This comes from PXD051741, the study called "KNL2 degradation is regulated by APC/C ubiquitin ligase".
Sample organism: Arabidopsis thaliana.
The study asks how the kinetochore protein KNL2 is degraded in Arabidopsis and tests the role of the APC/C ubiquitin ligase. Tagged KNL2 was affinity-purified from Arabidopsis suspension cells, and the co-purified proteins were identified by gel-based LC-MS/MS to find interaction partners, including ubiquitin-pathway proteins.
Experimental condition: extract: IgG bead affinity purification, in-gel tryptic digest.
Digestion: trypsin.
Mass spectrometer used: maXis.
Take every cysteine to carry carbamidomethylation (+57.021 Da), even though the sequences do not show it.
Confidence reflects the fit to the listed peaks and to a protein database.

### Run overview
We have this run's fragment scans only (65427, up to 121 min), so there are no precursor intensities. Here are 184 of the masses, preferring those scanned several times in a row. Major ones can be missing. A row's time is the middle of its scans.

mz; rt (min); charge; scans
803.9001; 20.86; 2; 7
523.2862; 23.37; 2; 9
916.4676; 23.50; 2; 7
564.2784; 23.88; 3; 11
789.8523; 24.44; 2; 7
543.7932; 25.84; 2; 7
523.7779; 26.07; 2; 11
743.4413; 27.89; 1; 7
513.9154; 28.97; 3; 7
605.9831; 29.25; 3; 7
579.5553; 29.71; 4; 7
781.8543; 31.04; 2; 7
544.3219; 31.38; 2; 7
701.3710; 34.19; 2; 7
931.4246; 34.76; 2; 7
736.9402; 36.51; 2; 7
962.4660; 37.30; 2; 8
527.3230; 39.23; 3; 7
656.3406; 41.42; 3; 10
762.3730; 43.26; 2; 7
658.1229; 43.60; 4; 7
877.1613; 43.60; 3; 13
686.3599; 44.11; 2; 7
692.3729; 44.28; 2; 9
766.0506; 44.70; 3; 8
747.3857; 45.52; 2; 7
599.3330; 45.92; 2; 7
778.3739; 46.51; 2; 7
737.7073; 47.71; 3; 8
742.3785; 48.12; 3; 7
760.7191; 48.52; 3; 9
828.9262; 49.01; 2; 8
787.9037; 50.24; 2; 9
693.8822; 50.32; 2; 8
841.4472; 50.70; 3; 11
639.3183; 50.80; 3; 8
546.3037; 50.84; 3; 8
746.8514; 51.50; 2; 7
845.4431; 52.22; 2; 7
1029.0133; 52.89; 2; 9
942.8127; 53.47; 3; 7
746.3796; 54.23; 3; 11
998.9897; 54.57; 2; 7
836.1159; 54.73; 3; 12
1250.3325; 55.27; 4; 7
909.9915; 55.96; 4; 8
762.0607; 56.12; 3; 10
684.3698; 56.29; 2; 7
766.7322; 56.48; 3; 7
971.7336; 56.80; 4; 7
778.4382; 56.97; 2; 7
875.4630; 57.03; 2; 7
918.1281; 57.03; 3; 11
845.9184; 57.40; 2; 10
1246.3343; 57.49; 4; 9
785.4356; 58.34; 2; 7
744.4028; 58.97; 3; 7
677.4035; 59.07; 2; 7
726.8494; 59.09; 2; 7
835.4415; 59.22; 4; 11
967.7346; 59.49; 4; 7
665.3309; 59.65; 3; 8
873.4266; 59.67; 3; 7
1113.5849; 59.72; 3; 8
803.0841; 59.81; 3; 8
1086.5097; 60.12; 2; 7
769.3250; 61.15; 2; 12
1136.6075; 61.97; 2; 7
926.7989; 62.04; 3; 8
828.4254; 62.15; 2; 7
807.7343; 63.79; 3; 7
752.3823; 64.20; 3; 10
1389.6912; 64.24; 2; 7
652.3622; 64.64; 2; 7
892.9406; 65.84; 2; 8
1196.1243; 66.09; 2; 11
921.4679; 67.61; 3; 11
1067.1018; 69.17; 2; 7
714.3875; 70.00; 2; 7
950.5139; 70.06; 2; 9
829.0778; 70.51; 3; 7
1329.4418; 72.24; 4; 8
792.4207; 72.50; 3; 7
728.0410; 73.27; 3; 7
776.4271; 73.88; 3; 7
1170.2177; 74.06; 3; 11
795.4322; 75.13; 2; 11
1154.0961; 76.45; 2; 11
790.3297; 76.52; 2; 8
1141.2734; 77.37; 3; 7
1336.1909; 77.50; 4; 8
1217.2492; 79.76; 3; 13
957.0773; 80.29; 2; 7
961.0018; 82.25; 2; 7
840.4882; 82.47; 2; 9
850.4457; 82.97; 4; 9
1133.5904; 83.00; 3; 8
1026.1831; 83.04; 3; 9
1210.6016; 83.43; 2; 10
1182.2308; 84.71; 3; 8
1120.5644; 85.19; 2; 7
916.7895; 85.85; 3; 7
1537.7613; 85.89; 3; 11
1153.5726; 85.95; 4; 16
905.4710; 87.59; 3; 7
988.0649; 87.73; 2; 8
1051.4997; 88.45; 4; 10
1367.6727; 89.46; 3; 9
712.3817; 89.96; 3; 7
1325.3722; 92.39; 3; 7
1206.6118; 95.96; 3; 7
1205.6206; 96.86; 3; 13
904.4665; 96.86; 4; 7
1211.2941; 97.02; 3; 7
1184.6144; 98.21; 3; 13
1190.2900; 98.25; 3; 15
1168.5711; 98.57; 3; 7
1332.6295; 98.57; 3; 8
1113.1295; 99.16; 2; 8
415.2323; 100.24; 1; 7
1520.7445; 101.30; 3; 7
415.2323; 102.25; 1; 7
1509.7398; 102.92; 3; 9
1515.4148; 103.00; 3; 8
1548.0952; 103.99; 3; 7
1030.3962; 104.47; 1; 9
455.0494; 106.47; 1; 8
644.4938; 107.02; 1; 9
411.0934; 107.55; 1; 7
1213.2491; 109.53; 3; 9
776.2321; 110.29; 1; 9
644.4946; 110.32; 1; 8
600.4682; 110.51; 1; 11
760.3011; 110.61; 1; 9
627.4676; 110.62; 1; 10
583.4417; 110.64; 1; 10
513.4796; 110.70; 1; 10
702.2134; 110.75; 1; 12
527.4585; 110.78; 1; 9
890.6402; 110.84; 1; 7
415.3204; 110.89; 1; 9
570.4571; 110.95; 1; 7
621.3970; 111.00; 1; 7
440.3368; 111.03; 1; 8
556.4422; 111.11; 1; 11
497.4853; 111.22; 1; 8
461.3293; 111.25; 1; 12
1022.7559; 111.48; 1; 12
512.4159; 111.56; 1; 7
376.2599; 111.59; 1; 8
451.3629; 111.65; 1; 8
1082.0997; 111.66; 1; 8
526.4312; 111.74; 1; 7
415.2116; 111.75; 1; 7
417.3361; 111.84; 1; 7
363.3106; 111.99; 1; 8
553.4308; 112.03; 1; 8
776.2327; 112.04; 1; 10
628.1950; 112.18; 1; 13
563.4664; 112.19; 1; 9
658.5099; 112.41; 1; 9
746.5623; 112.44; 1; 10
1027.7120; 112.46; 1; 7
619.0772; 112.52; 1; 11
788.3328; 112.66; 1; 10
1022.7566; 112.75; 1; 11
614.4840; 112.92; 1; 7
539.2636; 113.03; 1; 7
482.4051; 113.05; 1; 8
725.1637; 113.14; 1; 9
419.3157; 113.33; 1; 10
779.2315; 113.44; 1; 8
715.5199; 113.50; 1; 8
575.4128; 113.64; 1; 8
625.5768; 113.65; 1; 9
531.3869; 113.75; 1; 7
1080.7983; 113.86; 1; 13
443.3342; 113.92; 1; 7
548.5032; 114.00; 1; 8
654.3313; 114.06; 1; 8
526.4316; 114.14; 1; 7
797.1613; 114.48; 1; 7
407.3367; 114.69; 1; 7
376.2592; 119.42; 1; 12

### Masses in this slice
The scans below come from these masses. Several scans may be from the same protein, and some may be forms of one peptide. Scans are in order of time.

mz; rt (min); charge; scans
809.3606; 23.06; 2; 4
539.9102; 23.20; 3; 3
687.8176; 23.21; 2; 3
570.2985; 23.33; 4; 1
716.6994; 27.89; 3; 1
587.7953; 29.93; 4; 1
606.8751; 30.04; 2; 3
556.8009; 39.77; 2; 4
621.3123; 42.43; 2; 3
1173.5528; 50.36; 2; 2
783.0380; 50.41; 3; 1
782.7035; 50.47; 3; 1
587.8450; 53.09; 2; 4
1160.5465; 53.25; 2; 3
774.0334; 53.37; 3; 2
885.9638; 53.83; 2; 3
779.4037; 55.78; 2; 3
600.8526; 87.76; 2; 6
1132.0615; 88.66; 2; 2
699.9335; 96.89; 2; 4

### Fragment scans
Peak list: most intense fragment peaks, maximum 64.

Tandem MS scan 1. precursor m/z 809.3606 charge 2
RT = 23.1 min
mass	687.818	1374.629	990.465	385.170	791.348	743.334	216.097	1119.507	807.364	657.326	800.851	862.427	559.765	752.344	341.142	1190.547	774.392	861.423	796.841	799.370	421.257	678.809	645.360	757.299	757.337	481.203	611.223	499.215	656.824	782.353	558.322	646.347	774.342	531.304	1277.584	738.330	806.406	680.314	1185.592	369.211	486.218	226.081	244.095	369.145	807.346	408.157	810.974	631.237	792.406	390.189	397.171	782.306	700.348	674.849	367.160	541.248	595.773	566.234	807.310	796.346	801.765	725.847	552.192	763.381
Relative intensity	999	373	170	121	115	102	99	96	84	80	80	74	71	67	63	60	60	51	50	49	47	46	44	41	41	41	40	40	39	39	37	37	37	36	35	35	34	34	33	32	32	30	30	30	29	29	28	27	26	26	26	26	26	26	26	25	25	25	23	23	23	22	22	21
Ion assignments: y3+ +FVR at 421.257 | y4+ +H at 558.322 | y6+ +ES at 774.392 | y7+ +S at 861.423 | y8+ +E at 990.465 | y9+ +E at 1119.507 | y10+ +A at 1190.547 | y10++ at 595.773 | y11+ +S at 1277.584 | y12+ +P at 1374.629 | y12++ at 687.818 | y13++ +E at 752.344 | b2+ +NE at 244.095 | b3+ +P at 341.142 | b5+ +SA at 499.215 | b7+ +EE at 757.299 | y12-H2O++ at 678.809 | y13-H2O++ at 743.334 | b2-H2O+ at 226.081 | b5-H2O+ at 481.203 | a2+ at 216.097 | precursor-NH3++ at 800.851 | internal-EPSA at 385.170
Peptide call: NEPSAEESESHFVR, probability 0.99

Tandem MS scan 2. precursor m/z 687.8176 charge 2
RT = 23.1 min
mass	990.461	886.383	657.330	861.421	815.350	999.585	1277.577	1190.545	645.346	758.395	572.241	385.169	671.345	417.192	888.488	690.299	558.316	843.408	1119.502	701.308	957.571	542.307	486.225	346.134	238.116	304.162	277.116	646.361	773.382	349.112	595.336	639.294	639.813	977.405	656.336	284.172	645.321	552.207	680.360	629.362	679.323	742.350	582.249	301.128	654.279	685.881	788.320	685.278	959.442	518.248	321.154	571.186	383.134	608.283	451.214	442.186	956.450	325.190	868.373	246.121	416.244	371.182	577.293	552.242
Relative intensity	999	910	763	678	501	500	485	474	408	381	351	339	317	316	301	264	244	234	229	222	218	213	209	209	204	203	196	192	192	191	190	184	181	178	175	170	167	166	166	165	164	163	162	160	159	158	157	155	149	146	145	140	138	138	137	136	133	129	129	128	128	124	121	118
Compared with scan 1, the neutral mass is about 243.09 Da lighter. The peaks in common include scan 1's y4+, y7+, y8+, y9+, y10+ and y11+.
Ion assignments: y4+ at 558.316 | y5+ +S at 645.346 | y7+ +SE at 861.421 | y8+ +E at 990.461 | y9+ +E at 1119.502 | y10+ +A at 1190.545 | y11+ +S at 1277.577 | y11++ at 639.294 | b4+ at 385.169 | y7-H2O+ at 843.408 | b3-H2O+ at 238.116
Peptide call: PSAEESESHFVR, probability 0.99

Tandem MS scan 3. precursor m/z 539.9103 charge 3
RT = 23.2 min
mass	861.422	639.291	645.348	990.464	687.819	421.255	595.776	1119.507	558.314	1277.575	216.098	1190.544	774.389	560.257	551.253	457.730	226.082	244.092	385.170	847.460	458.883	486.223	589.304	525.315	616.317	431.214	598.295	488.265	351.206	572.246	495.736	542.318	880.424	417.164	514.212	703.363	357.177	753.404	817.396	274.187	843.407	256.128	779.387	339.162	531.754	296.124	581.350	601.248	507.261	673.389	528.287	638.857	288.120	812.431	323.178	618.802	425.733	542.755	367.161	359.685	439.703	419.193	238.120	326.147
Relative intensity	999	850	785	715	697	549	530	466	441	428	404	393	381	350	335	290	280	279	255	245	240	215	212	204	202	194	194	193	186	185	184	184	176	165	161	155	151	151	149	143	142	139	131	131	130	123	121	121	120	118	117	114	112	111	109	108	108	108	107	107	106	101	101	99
Same neutral mass as scan 1, in a different charge state and at about the same time. Shared peaks include that scan's y6+, y7+, y8+, y9+, y10+, y10++, y11+ and y12++.
Ion assignments: y2+ +VR at 274.187 | y3+ +F at 421.255 | y4+ +H at 558.314 | y5+ +S at 645.348 | y5++ at 323.178 | y6+ +E at 774.389 | y7+ +S at 861.422 | y7++ at 431.214 | y8+ +E at 990.464 | y8++ at 495.736 | y9+ +E at 1119.507 | y9++ at 560.257 | y10+ +A at 1190.544 | y10++ at 595.776 | y11+ +S at 1277.575 | y11++ at 639.291 | y12++ +P at 687.819 | y12+++ at 458.883 | b2+ +NE at 244.092 | y7-H2O+ at 843.407 | y9-H2O++ at 551.253 | b2-H2O+ at 226.082 | a2+ at 216.098 | internal-PSA-H2O at 238.120 | internal-PSA at 256.128 | internal-SAE at 288.120 | internal-EPSA at 385.170 | internal-SAEE at 417.164 | internal-PSAEE at 514.212 | internal-PSAEES at 601.248
Peptide call: NEPSAEESESHFVR, probability 0.99

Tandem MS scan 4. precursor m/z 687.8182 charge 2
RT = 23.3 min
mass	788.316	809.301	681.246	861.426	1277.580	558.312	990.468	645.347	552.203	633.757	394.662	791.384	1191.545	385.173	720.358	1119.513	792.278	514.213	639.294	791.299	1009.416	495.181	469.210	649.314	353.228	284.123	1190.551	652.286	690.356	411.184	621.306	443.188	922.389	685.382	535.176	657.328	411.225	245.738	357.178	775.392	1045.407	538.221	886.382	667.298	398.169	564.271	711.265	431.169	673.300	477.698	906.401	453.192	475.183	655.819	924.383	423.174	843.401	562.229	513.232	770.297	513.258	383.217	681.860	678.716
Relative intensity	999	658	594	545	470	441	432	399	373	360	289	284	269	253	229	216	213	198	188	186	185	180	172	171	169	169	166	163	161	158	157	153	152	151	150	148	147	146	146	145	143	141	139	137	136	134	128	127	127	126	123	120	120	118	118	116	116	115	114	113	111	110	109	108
The same precursor as scan 2 and at about the same time. Recurring here: scan 2's y4+, y5+, y7+, y8+, y9+, y10+, y11+ and y11++.
Ion assignments: y4+ at 558.312 | y5+ +S at 645.347 | y7+ +SE at 861.426 | y8+ +E at 990.468 | y9+ +E at 1119.513 | y10+ +A at 1190.551 | y11+ +S at 1277.580 | y11++ at 639.294 | b4+ at 385.173 | b5+ +E at 514.213 | b9++ at 477.698 | a4+ at 357.178
Peptide call: PSAEESESHFVR, probability 0.99

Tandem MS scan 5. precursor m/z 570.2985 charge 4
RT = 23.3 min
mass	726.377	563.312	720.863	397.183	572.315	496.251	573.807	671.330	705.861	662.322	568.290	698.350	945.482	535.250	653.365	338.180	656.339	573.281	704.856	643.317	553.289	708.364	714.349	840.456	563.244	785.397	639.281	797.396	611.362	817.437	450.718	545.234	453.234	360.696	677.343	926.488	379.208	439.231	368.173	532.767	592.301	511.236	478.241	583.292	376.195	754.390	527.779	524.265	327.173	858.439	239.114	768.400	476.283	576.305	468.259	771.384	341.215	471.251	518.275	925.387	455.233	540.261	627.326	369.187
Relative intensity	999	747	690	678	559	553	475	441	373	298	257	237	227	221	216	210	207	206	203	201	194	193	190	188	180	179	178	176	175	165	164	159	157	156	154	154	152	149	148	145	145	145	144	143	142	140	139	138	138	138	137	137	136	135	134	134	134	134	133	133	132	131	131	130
Ion assignments: y15++ at 817.437 | b4+ at 397.183 | b5+ +V at 496.251 | b6+ +F at 643.317 | b8+ +AA at 785.397 | b14++ at 705.861 | y5-H2O+ at 572.315 | b5-H2O+ at 478.241 | a4+ at 369.187 | a5+ at 468.259 | internal-THV at 338.180
Peptide call: SATHVFAASDRPAVIYSNNKK with an M+2 precursor, probability 0.50 or SATHVFAASDRPAVIYSNN[+0.9840]KK with an M+1 precursor, probability 0.10 or SATHVFAASDRPAVIYSN[+0.9840]NKK with an M+1 precursor, probability 0.10
Either deamidation, or the instrument picked a heavier isotope.

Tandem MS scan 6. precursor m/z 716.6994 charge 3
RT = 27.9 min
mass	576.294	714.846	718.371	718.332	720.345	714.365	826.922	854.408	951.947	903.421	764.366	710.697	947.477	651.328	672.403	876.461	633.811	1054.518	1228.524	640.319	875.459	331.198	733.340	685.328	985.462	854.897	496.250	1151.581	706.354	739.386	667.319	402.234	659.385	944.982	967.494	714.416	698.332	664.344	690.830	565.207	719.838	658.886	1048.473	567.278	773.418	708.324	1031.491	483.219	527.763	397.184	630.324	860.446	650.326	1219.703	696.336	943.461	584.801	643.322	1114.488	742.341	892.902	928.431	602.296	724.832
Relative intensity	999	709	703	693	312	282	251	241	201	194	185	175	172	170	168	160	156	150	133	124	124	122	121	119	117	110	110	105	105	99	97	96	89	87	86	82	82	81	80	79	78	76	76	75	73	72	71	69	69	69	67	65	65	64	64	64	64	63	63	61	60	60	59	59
Ion assignments: y15++ at 826.922 | y16++ +V at 876.461 | y17++ +H at 944.982 | b4+ at 397.184 | b5+ +V at 496.250 | b6+ +F at 643.322 | b7+ +A at 714.365 | y11-NH3++ at 630.324 | b7-H2O+ at 696.336 | b9-H2O+ at 854.408 | precursor-H2O+++ at 710.697
Peptide call: SATHVFAASDRPAVIYSNNK, probability 0.90

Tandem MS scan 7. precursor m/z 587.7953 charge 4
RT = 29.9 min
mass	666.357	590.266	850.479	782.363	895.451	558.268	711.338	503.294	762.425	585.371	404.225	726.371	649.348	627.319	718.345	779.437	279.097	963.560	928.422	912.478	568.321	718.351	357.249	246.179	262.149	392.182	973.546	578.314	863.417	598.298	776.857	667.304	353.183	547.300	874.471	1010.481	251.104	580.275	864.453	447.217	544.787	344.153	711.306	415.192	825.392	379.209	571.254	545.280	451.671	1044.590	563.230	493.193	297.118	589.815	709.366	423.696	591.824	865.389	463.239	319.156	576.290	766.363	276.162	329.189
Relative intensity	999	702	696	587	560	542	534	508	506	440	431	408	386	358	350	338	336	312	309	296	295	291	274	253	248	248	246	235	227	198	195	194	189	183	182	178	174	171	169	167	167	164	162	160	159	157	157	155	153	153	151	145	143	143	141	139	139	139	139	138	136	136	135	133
Ion assignments: y2+ +TR at 276.162 | y3+ +Q at 404.225 | y4+ +V at 503.294 | y5+ +Y at 666.357 | y6+ +L at 779.437 | y7+ +A at 850.479 | y8+ +L at 963.560 | y6-NH3+ at 762.425 | b3-H2O+ at 353.183 | b14-NH3++ at 776.857
Peptide call: ELQSECGHHGHILALYVQTR, probability 0.90

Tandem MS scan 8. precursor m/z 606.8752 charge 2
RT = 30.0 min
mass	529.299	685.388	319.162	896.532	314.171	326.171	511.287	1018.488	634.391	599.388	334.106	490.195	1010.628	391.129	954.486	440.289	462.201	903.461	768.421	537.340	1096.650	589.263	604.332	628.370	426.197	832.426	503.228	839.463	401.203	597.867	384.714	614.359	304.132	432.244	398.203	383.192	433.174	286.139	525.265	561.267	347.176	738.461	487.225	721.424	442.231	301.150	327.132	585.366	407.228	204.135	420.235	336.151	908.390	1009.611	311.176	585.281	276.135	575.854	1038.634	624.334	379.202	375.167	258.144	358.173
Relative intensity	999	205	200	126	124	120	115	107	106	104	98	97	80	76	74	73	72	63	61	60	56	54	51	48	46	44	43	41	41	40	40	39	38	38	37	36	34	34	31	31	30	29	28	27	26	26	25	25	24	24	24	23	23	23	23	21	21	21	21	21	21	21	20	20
Ion assignments: y5+ at 599.388 | b6+ at 614.359 | b10+ at 1038.634 | y6-NH3+ at 738.461 | y8-NH3+ at 896.532 | y9-NH3+ at 1009.611 | y10-NH3+ at 1096.650 | precursor-H2O++ at 597.867
Peptide call: VSLGTRPITLR, probability 0.60

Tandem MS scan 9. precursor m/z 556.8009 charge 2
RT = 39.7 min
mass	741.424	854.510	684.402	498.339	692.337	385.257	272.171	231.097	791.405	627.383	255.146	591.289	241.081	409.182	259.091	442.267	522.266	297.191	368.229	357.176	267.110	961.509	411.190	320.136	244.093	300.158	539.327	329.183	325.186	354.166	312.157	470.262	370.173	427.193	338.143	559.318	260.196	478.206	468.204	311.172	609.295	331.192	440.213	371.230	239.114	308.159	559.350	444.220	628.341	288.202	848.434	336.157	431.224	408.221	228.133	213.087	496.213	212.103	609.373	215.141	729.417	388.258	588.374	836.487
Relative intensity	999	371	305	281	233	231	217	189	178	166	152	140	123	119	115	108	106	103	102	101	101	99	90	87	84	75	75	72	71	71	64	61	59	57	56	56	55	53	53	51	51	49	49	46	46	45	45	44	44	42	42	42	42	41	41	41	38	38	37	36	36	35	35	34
Ion assignments: y2+ +PR at 272.171 | y3+ +I at 385.257 | y4+ +I at 498.339 | y5+ +E at 627.383 | y6+ +G at 684.402 | y7+ +G at 741.424 | y8+ +L at 854.510 | b2+ +EE at 259.091 | y2-NH3+ at 255.146 | y3-NH3+ at 368.229 | y5-H2O+ at 609.373 | y8-H2O+ at 836.487 | b2-H2O+ at 241.081 | b3-H2O+ at 354.166 | b4-H2O+ at 411.190 | b5-H2O+ at 468.204 | a2+ at 231.097 | internal-LGG at 228.133 | internal-GGE at 244.093 | internal-ELGG at 357.176
Peptide call: EELGGEIIPR, probability 0.99

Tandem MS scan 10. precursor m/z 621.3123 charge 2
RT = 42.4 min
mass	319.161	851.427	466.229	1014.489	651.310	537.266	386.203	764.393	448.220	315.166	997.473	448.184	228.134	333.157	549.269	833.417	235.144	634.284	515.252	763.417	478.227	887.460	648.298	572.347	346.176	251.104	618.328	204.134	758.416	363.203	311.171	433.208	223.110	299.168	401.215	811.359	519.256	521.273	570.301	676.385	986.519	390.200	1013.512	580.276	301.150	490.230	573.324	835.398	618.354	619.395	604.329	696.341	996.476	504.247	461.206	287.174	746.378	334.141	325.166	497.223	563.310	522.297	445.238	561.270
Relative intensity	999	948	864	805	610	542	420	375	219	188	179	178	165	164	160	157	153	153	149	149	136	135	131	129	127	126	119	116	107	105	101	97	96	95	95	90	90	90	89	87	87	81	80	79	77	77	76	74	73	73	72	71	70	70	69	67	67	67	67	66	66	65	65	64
Ion assignments: y2+ +GK at 204.134 | y3+ +N[+0.9840] at 319.161 | y4+ +F at 466.229 | y5+ +A at 537.266 | y6+ +N at 651.310 | y7+ +L at 764.393 | y8+ +S at 851.427 | y9+ +Y at 1014.489 | b3+ +GAV at 228.134 | b5+ +YS at 478.227 | y3-H2O+ at 301.150 | y4-H2O+ at 448.220 | y6-NH3+ at 634.284 | y8-H2O+ at 833.417 | y9-H2O+ at 996.476 | internal-YS at 251.104 | internal-SLN at 315.166 | internal-NAF at 333.157 | internal-AFN[+0.9840] at 334.141 | internal-SLNA at 386.203 | internal-NAFN[+0.9840] at 448.184
Peptide call: GAVYSLNAFN[+0.9840]GK, probability 0.98

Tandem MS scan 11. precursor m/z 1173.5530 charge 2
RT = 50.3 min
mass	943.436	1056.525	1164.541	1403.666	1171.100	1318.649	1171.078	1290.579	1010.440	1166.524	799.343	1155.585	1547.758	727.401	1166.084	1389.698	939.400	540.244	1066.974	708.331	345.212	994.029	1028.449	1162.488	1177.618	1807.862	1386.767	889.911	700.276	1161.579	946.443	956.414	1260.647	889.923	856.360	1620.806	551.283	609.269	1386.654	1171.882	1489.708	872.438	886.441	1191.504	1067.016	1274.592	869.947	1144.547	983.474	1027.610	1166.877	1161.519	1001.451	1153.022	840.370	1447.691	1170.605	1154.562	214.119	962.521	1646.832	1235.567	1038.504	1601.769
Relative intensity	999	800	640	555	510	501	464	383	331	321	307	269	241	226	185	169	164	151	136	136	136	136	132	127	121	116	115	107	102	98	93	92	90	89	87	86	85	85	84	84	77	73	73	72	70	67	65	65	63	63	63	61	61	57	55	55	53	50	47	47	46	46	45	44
Ion assignments: y3+ +PTK at 345.212 | y8+ at 943.436 | y9+ +L at 1056.525 | y10+ +V at 1155.585 | y11+ +Y at 1318.649 | y12+ +A at 1389.698 | y14+ +GT at 1547.758 | y15+ +V at 1646.832 | b2+ +NV at 214.119 | b4+ +YY at 540.244 | b5+ +C at 700.276 | b6+ +V at 799.343 | b7+ +G at 856.360 | b9+ +TA at 1028.449 | b10+ +Y at 1191.504 | b11+ +V at 1290.579 | b12+ +L at 1403.666 | y9-H2O+ at 1038.504 | b8-H2O+ at 939.400 | b9-H2O+ at 1010.440 | b12-NH3+ at 1386.654 | precursor-H2O++ at 1164.541
Peptide call: NVYYCVGTAYVLPEENEPTK, probability 0.99

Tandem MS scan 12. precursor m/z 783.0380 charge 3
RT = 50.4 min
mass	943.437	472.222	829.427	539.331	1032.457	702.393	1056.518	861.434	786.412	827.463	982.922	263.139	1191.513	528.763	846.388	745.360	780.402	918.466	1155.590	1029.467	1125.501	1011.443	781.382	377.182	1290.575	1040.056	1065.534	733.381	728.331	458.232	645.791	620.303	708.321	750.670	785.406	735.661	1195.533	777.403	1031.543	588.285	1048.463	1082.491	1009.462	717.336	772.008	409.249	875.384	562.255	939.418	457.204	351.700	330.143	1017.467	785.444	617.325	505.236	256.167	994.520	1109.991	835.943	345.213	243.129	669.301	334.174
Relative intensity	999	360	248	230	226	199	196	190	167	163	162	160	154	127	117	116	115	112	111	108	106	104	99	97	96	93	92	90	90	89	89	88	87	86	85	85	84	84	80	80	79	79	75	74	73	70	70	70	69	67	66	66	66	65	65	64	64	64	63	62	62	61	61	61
Ion assignments: y3+ +PTK at 345.213 | y6+ +ENE at 717.336 | y7+ +E at 846.388 | y8+ +P at 943.437 | y8++ at 472.222 | y9+ +L at 1056.518 | y9++ at 528.763 | y10+ +V at 1155.590 | b3+ +NVY at 377.182 | b10+ at 1191.513 | b11+ +V at 1290.575 | internal-AYV at 334.174
Peptide call: NVYYCVGTAYVLPEENEPTK with an M+1 precursor, probability 0.90

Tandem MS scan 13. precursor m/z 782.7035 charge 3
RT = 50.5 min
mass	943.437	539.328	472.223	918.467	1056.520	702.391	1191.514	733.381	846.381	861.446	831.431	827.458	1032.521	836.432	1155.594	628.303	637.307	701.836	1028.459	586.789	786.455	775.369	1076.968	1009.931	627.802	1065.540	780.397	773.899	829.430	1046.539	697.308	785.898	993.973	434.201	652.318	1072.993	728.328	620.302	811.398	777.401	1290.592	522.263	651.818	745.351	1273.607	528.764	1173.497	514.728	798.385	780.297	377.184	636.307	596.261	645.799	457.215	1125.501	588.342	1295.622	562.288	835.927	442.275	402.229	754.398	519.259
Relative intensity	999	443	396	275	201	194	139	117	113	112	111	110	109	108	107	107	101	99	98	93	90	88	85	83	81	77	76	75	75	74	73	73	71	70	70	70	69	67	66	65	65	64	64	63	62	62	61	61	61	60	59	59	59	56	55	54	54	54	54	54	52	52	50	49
Same neutral mass as scan 11, in a different charge state and at about the same time. Recurring here: that scan's b9+, b10+, b11+, y8+, y9+ and y10+.
Ion assignments: y7+ at 846.381 | y8+ +P at 943.437 | y8++ at 472.223 | y9+ +L at 1056.520 | y9++ at 528.764 | y10+ +V at 1155.594 | b3+ +NVY at 377.184 | b9+ at 1028.459 | b10+ +Y at 1191.514 | b11+ +V at 1290.592 | b10-H2O+ at 1173.497
Peptide call: NVYYCVGTAYVLPEENEPTK, probability 0.90

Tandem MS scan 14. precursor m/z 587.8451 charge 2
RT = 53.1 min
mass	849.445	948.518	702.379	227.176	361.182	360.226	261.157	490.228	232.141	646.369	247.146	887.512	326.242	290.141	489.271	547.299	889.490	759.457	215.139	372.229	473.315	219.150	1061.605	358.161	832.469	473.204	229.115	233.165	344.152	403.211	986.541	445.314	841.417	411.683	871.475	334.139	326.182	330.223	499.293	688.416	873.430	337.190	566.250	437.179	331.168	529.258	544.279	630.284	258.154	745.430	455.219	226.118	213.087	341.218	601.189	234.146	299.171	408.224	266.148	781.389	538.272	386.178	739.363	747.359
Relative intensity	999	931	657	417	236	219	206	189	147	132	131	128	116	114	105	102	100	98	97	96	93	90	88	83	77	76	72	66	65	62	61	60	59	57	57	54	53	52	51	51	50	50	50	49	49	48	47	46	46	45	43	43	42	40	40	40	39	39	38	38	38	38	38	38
Ion assignments: y2+ +GR at 232.141 | y3+ +E at 361.182 | y4+ +E at 490.228 | y6+ +IV at 702.379 | y7+ +F at 849.445 | y8+ +V at 948.518 | y9+ +L at 1061.605 | b2+ +IL at 227.176 | b3+ +V at 326.242 | b4+ +F at 473.315 | y3-NH3+ at 344.152 | y4-NH3+ at 473.204 | internal-VF-CO at 219.150 | internal-VF at 247.146 | internal-VEE at 358.161 | internal-LVF at 360.226 | internal-FIVE at 489.271
Peptide call: ILVFIVEEGR, probability 0.99

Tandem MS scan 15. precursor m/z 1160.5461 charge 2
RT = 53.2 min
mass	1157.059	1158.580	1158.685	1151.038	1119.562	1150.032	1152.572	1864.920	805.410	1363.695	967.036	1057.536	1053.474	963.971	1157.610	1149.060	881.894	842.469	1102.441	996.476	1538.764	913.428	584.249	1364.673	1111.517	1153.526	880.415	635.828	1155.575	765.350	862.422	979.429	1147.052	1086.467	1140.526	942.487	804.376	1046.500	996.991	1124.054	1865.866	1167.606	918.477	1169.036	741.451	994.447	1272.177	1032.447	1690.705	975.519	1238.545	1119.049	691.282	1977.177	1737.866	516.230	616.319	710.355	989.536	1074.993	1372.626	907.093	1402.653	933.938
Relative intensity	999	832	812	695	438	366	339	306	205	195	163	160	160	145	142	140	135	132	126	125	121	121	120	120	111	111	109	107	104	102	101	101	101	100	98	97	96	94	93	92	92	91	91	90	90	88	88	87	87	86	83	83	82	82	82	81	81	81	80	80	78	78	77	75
Ion assignments: y8+ at 842.469 | y9+ +F at 989.536 | y19++ at 1046.500 | b5+ at 584.249 | b9+ at 1102.441 | b15+ at 1690.705 | y18-NH3++ at 994.447
Peptide call: EVSHMCPFNSAAFPDSLAIAR, probability 0.90

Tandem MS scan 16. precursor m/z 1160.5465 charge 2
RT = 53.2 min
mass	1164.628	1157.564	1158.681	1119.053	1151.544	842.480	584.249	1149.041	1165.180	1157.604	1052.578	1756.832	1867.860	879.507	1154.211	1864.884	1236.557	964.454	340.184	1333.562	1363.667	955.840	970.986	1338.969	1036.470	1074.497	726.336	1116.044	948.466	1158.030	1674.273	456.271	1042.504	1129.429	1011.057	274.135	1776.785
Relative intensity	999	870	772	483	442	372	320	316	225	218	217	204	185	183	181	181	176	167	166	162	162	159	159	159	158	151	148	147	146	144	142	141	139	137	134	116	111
Ion assignments: y8+ at 842.480 | y17+ at 1867.860 | b5+ at 584.249 | precursor-H2O++ at 1151.544
Peptide call: EVSHMCPFNSAAFPDSLAIAR, probability 0.60

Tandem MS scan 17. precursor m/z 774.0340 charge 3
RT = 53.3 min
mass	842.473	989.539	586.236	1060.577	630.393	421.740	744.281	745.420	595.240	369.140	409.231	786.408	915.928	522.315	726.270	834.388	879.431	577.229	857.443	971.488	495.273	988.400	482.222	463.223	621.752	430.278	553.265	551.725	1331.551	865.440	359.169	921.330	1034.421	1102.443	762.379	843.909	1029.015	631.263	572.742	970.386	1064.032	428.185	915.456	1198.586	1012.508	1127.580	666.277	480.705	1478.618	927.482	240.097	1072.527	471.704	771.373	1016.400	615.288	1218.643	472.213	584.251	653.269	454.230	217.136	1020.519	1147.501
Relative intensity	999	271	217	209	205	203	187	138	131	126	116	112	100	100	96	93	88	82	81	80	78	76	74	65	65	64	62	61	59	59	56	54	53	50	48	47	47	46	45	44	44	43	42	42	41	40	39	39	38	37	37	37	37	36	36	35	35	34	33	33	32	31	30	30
The same neutral mass as scan 15, in a different charge state and at about the same time. The peaks in common include that scan's b5+, b9+, y8+ and y9+.
Ion assignments: y4+ at 430.278 | y6+ +SL at 630.393 | y7+ +D at 745.420 | y8+ +P at 842.473 | y8++ at 421.740 | y9+ +F at 989.539 | y9++ at 495.273 | y10+ +A at 1060.577 | y12+ +SA at 1218.643 | b5+ at 584.251 | b6+ +C at 744.281 | b8+ +PF at 988.400 | b9+ +N at 1102.443 | b9++ at 551.725 | b10++ +S at 595.240 | b12+ +AA at 1331.551 | b12++ at 666.277 | b13+ +F at 1478.618 | b6-H2O+ at 726.270 | b8-H2O+ at 970.386 | b10-H2O++ at 586.236 | b11-H2O++ at 621.752 | internal-PFN at 359.169
Peptide call: EVSHMCPFNSAAFPDSLAIAR, probability 0.99

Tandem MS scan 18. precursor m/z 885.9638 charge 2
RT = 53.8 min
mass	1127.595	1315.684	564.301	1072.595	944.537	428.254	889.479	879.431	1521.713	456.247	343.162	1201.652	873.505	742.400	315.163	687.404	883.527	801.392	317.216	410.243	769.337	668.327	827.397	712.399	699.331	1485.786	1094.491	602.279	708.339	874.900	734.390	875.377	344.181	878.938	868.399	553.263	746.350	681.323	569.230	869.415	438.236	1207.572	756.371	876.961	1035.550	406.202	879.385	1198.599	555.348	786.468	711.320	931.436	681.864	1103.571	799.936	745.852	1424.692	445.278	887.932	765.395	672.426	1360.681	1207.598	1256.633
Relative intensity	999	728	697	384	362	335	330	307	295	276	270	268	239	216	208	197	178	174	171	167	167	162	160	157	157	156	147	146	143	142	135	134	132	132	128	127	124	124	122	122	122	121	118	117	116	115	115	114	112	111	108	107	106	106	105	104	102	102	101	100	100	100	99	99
Ion assignments: y3+ +GIK at 317.216 | y4+ +Q at 445.278 | y6+ +EL at 687.404 | y7+ +V at 786.468 | y8+ +S at 873.505 | y9+ +A at 944.537 | y10+ +Q at 1072.595 | y11+ +E at 1201.652 | y12+ +N at 1315.684 | y14+ +GI at 1485.786 | y15++ +I at 799.936 | b4+ at 343.162 | b5+ +I at 456.247 | b7+ +NE at 699.331 | b8+ +Q at 827.397 | y4-NH3+ at 428.254 | y14-H2O++ at 734.390 | b5-H2O+ at 438.236 | b6-NH3+ at 553.263 | b7-H2O+ at 681.323 | precursor-H2O++ at 876.961
Peptide call: N[+0.9840]GIGINEQASVELQGIK, probability 0.98

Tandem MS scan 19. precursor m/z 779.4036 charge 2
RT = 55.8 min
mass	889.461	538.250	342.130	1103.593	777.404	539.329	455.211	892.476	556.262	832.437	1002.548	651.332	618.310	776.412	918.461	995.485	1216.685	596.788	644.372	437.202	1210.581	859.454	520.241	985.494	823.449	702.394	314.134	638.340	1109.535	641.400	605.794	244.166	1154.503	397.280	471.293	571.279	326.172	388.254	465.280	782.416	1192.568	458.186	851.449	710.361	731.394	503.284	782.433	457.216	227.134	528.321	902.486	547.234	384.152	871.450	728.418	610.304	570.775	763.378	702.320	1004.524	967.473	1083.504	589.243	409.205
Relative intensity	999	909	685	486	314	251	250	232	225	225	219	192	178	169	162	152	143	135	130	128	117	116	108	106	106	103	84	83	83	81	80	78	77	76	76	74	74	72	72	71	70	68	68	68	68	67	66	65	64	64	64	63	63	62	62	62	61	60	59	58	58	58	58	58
Ion assignments: y3+ +IQK at 388.254 | y4+ +D at 503.284 | y5+ +D at 618.310 | y6+ +I at 731.394 | y7+ +T at 832.437 | y8+ +G at 889.461 | y9+ +I at 1002.548 | y10+ +T at 1103.593 | y11+ +L at 1216.685 | b3+ +[+26.0157]-EGE at 342.130 | b4+ +L at 455.211 | b5+ +T at 556.262 | y8-H2O+ at 871.450 | b4-H2O+ at 437.202 | b5-H2O+ at 538.250 | b6-H2O+ at 651.332 | a3+ at 314.134
Peptide call: [+26.0157]-EGELTIGTIDDIQK, probability 0.85

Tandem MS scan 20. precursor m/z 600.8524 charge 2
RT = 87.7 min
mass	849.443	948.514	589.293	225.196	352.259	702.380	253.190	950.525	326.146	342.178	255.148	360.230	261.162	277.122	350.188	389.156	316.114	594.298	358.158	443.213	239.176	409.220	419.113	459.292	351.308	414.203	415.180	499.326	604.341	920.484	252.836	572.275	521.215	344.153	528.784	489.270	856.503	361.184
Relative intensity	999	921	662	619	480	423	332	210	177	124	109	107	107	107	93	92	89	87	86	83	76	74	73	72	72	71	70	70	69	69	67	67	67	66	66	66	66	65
Relative to scan 14, this peptide measures about 26.01 Da heavier. Shared peaks include that scan's y3+, y6+, y7+ and y8+. Moved by the same mass: that scan's b2+ to 253.190, b3+ to 352.259, b4+ to 499.326.
Ion assignments: y3+ +EGR at 361.184 | y5+ +VE at 589.293 | y6+ +I at 702.380 | y7+ +F at 849.443 | y8+ +V at 948.514 | b2+ +[+26.0157]-IL at 253.190 | b3+ +V at 352.259 | b4+ +F at 499.326 | y3-NH3+ at 344.153 | a2+ at 225.196 | internal-FI at 261.162 | internal-EEG at 316.114 | internal-VEE at 358.158 | internal-LVF at 360.230 | internal-VEEG at 415.180 | internal-VFIV at 459.292 | internal-FIVE at 489.270
Peptide call: [+26.0157]-ILVFIVEEGR, probability 0.85

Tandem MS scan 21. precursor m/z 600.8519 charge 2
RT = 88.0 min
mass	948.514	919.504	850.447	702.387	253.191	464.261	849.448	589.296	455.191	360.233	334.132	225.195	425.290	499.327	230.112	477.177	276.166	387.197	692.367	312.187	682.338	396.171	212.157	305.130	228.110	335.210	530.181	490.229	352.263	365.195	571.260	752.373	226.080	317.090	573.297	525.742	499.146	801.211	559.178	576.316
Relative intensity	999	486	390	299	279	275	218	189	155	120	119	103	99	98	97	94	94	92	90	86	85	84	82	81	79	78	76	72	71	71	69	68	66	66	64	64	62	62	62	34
The same precursor as scan 20 and at about the same time. The peaks in common include that scan's b2+, b3+, b4+, y5+, y6+, y7+ and y8+.
Ion assignments: y4+ at 490.229 | y5+ +V at 589.296 | y6+ +I at 702.387 | y7+ +F at 849.448 | y8+ +V at 948.514 | b2+ +[+26.0157]-IL at 253.191 | b3+ +V at 352.263 | b4+ +F at 499.327 | a2+ at 225.195
Peptide call: [+26.0157]-ILVFIVEEGR, probability 0.80

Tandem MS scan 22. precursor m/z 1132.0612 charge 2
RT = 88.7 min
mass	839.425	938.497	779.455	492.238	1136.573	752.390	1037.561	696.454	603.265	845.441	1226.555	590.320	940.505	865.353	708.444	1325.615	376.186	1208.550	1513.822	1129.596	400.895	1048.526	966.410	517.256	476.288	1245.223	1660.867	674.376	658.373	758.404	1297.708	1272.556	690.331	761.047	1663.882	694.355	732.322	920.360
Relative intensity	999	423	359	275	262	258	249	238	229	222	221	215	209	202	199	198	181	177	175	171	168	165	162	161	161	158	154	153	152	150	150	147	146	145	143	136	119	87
Ion assignments: y4+ at 492.238 | y6+ +FI at 752.390 | y7+ +S at 839.425 | y8+ +V at 938.497 | y9+ +V at 1037.561 | y11+ +FL at 1297.708 | y14+ +FDT at 1660.867 | b6+ at 603.265 | b8+ +FD at 865.353 | b9+ +T at 966.410 | b11+ +FL at 1226.555 | b12+ +V at 1325.615 | b7-H2O+ at 732.322 | b11-H2O+ at 1208.550
Peptide call: SSIDEAFDTFLVVSFISETR, probability 0.90

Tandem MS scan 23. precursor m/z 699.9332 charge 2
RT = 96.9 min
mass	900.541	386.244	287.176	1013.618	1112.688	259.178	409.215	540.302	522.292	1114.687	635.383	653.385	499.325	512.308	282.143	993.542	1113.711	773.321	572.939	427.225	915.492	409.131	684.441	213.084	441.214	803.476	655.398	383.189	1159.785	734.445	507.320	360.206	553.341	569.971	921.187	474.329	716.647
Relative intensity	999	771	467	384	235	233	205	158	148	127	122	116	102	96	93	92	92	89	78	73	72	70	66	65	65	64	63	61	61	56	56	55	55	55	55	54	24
Ion assignments: y4+ at 474.329 | y7+ +DLT at 803.476 | y8+ +P at 900.541 | y9+ +L at 1013.618 | y9++ at 507.320 | y10+ +V at 1112.688 | b2+ +[+26.0157]-IF at 287.176 | b3+ +V at 386.244 | b4+ +L at 499.325 | a2+ at 259.178 | internal-PDLTL at 540.302 | internal-PDLTLI at 653.385
Peptide call: [+26.0157]-IFVLPDLTLITK, probability 0.35

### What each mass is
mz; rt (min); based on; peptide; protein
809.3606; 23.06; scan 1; NEPSAEESESHFVR; DDB1B
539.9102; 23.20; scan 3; NEPSAEESESHFVR; DDB1B
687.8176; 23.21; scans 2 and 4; PSAEESESHFVR; DDB1B
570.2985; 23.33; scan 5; SATHVFAASDRPAVIYSNNKK with an M+2 precursor (uncertain); DDB1B, if the peptide is right
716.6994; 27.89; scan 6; SATHVFAASDRPAVIYSNNK; DDB1B
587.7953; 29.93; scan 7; ELQSECGHHGHILALYVQTR; DDB1B (or a close relative)
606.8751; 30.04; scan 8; VSLGTRPITLR (uncertain); DDB1B, if the peptide is right
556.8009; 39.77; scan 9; EELGGEIIPR; DDB1B
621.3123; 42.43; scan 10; GAVYSLNAFN[+0.9840]GK; DDB1B (or a close relative)
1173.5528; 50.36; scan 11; NVYYCVGTAYVLPEENEPTK; DDB1B (or a close relative)
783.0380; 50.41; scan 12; NVYYCVGTAYVLPEENEPTK with an M+1 precursor; DDB1B (or a close relative)
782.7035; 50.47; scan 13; NVYYCVGTAYVLPEENEPTK; DDB1B (or a close relative)
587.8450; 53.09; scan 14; ILVFIVEEGR; DDB1B
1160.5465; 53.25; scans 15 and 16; EVSHMCPFNSAAFPDSLAIAR; DDB1B (or a close relative)
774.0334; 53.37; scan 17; EVSHMCPFNSAAFPDSLAIAR; DDB1B (or a close relative)
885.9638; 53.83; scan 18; N[+0.9840]GIGINEQASVELQGIK; DDB1B (or a close relative)
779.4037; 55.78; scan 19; [+26.0157]-EGELTIGTIDDIQK; DDB1B (or a close relative)
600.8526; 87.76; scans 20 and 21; [+26.0157]-ILVFIVEEGR; DDB1B
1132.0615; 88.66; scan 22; SSIDEAFDTFLVVSFISETR; DDB1B (or a close relative)
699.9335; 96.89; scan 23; [+26.0157]-IFVLPDLTLITK (only a guess); DDB1B, if the peptide is right

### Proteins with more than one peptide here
- Scans 1, 2, 3, 4, 6, 7, 9, 10, 11, 12, 13, 14, 15, 17, 18, 19, 20 and 22: 12 peptides of DNA damage-binding protein 1b (DDB1B, O49552). These scans cover residues 384-400, 407-426, 574-583, 639-658, 669-703, 734-747, 781-800, 803-812, 823-834 and 857-876 of its 1088 residues. 7 of the peptides could also come from a close relative. Scans 5, 8, 16, 21 and 23 may belong here too.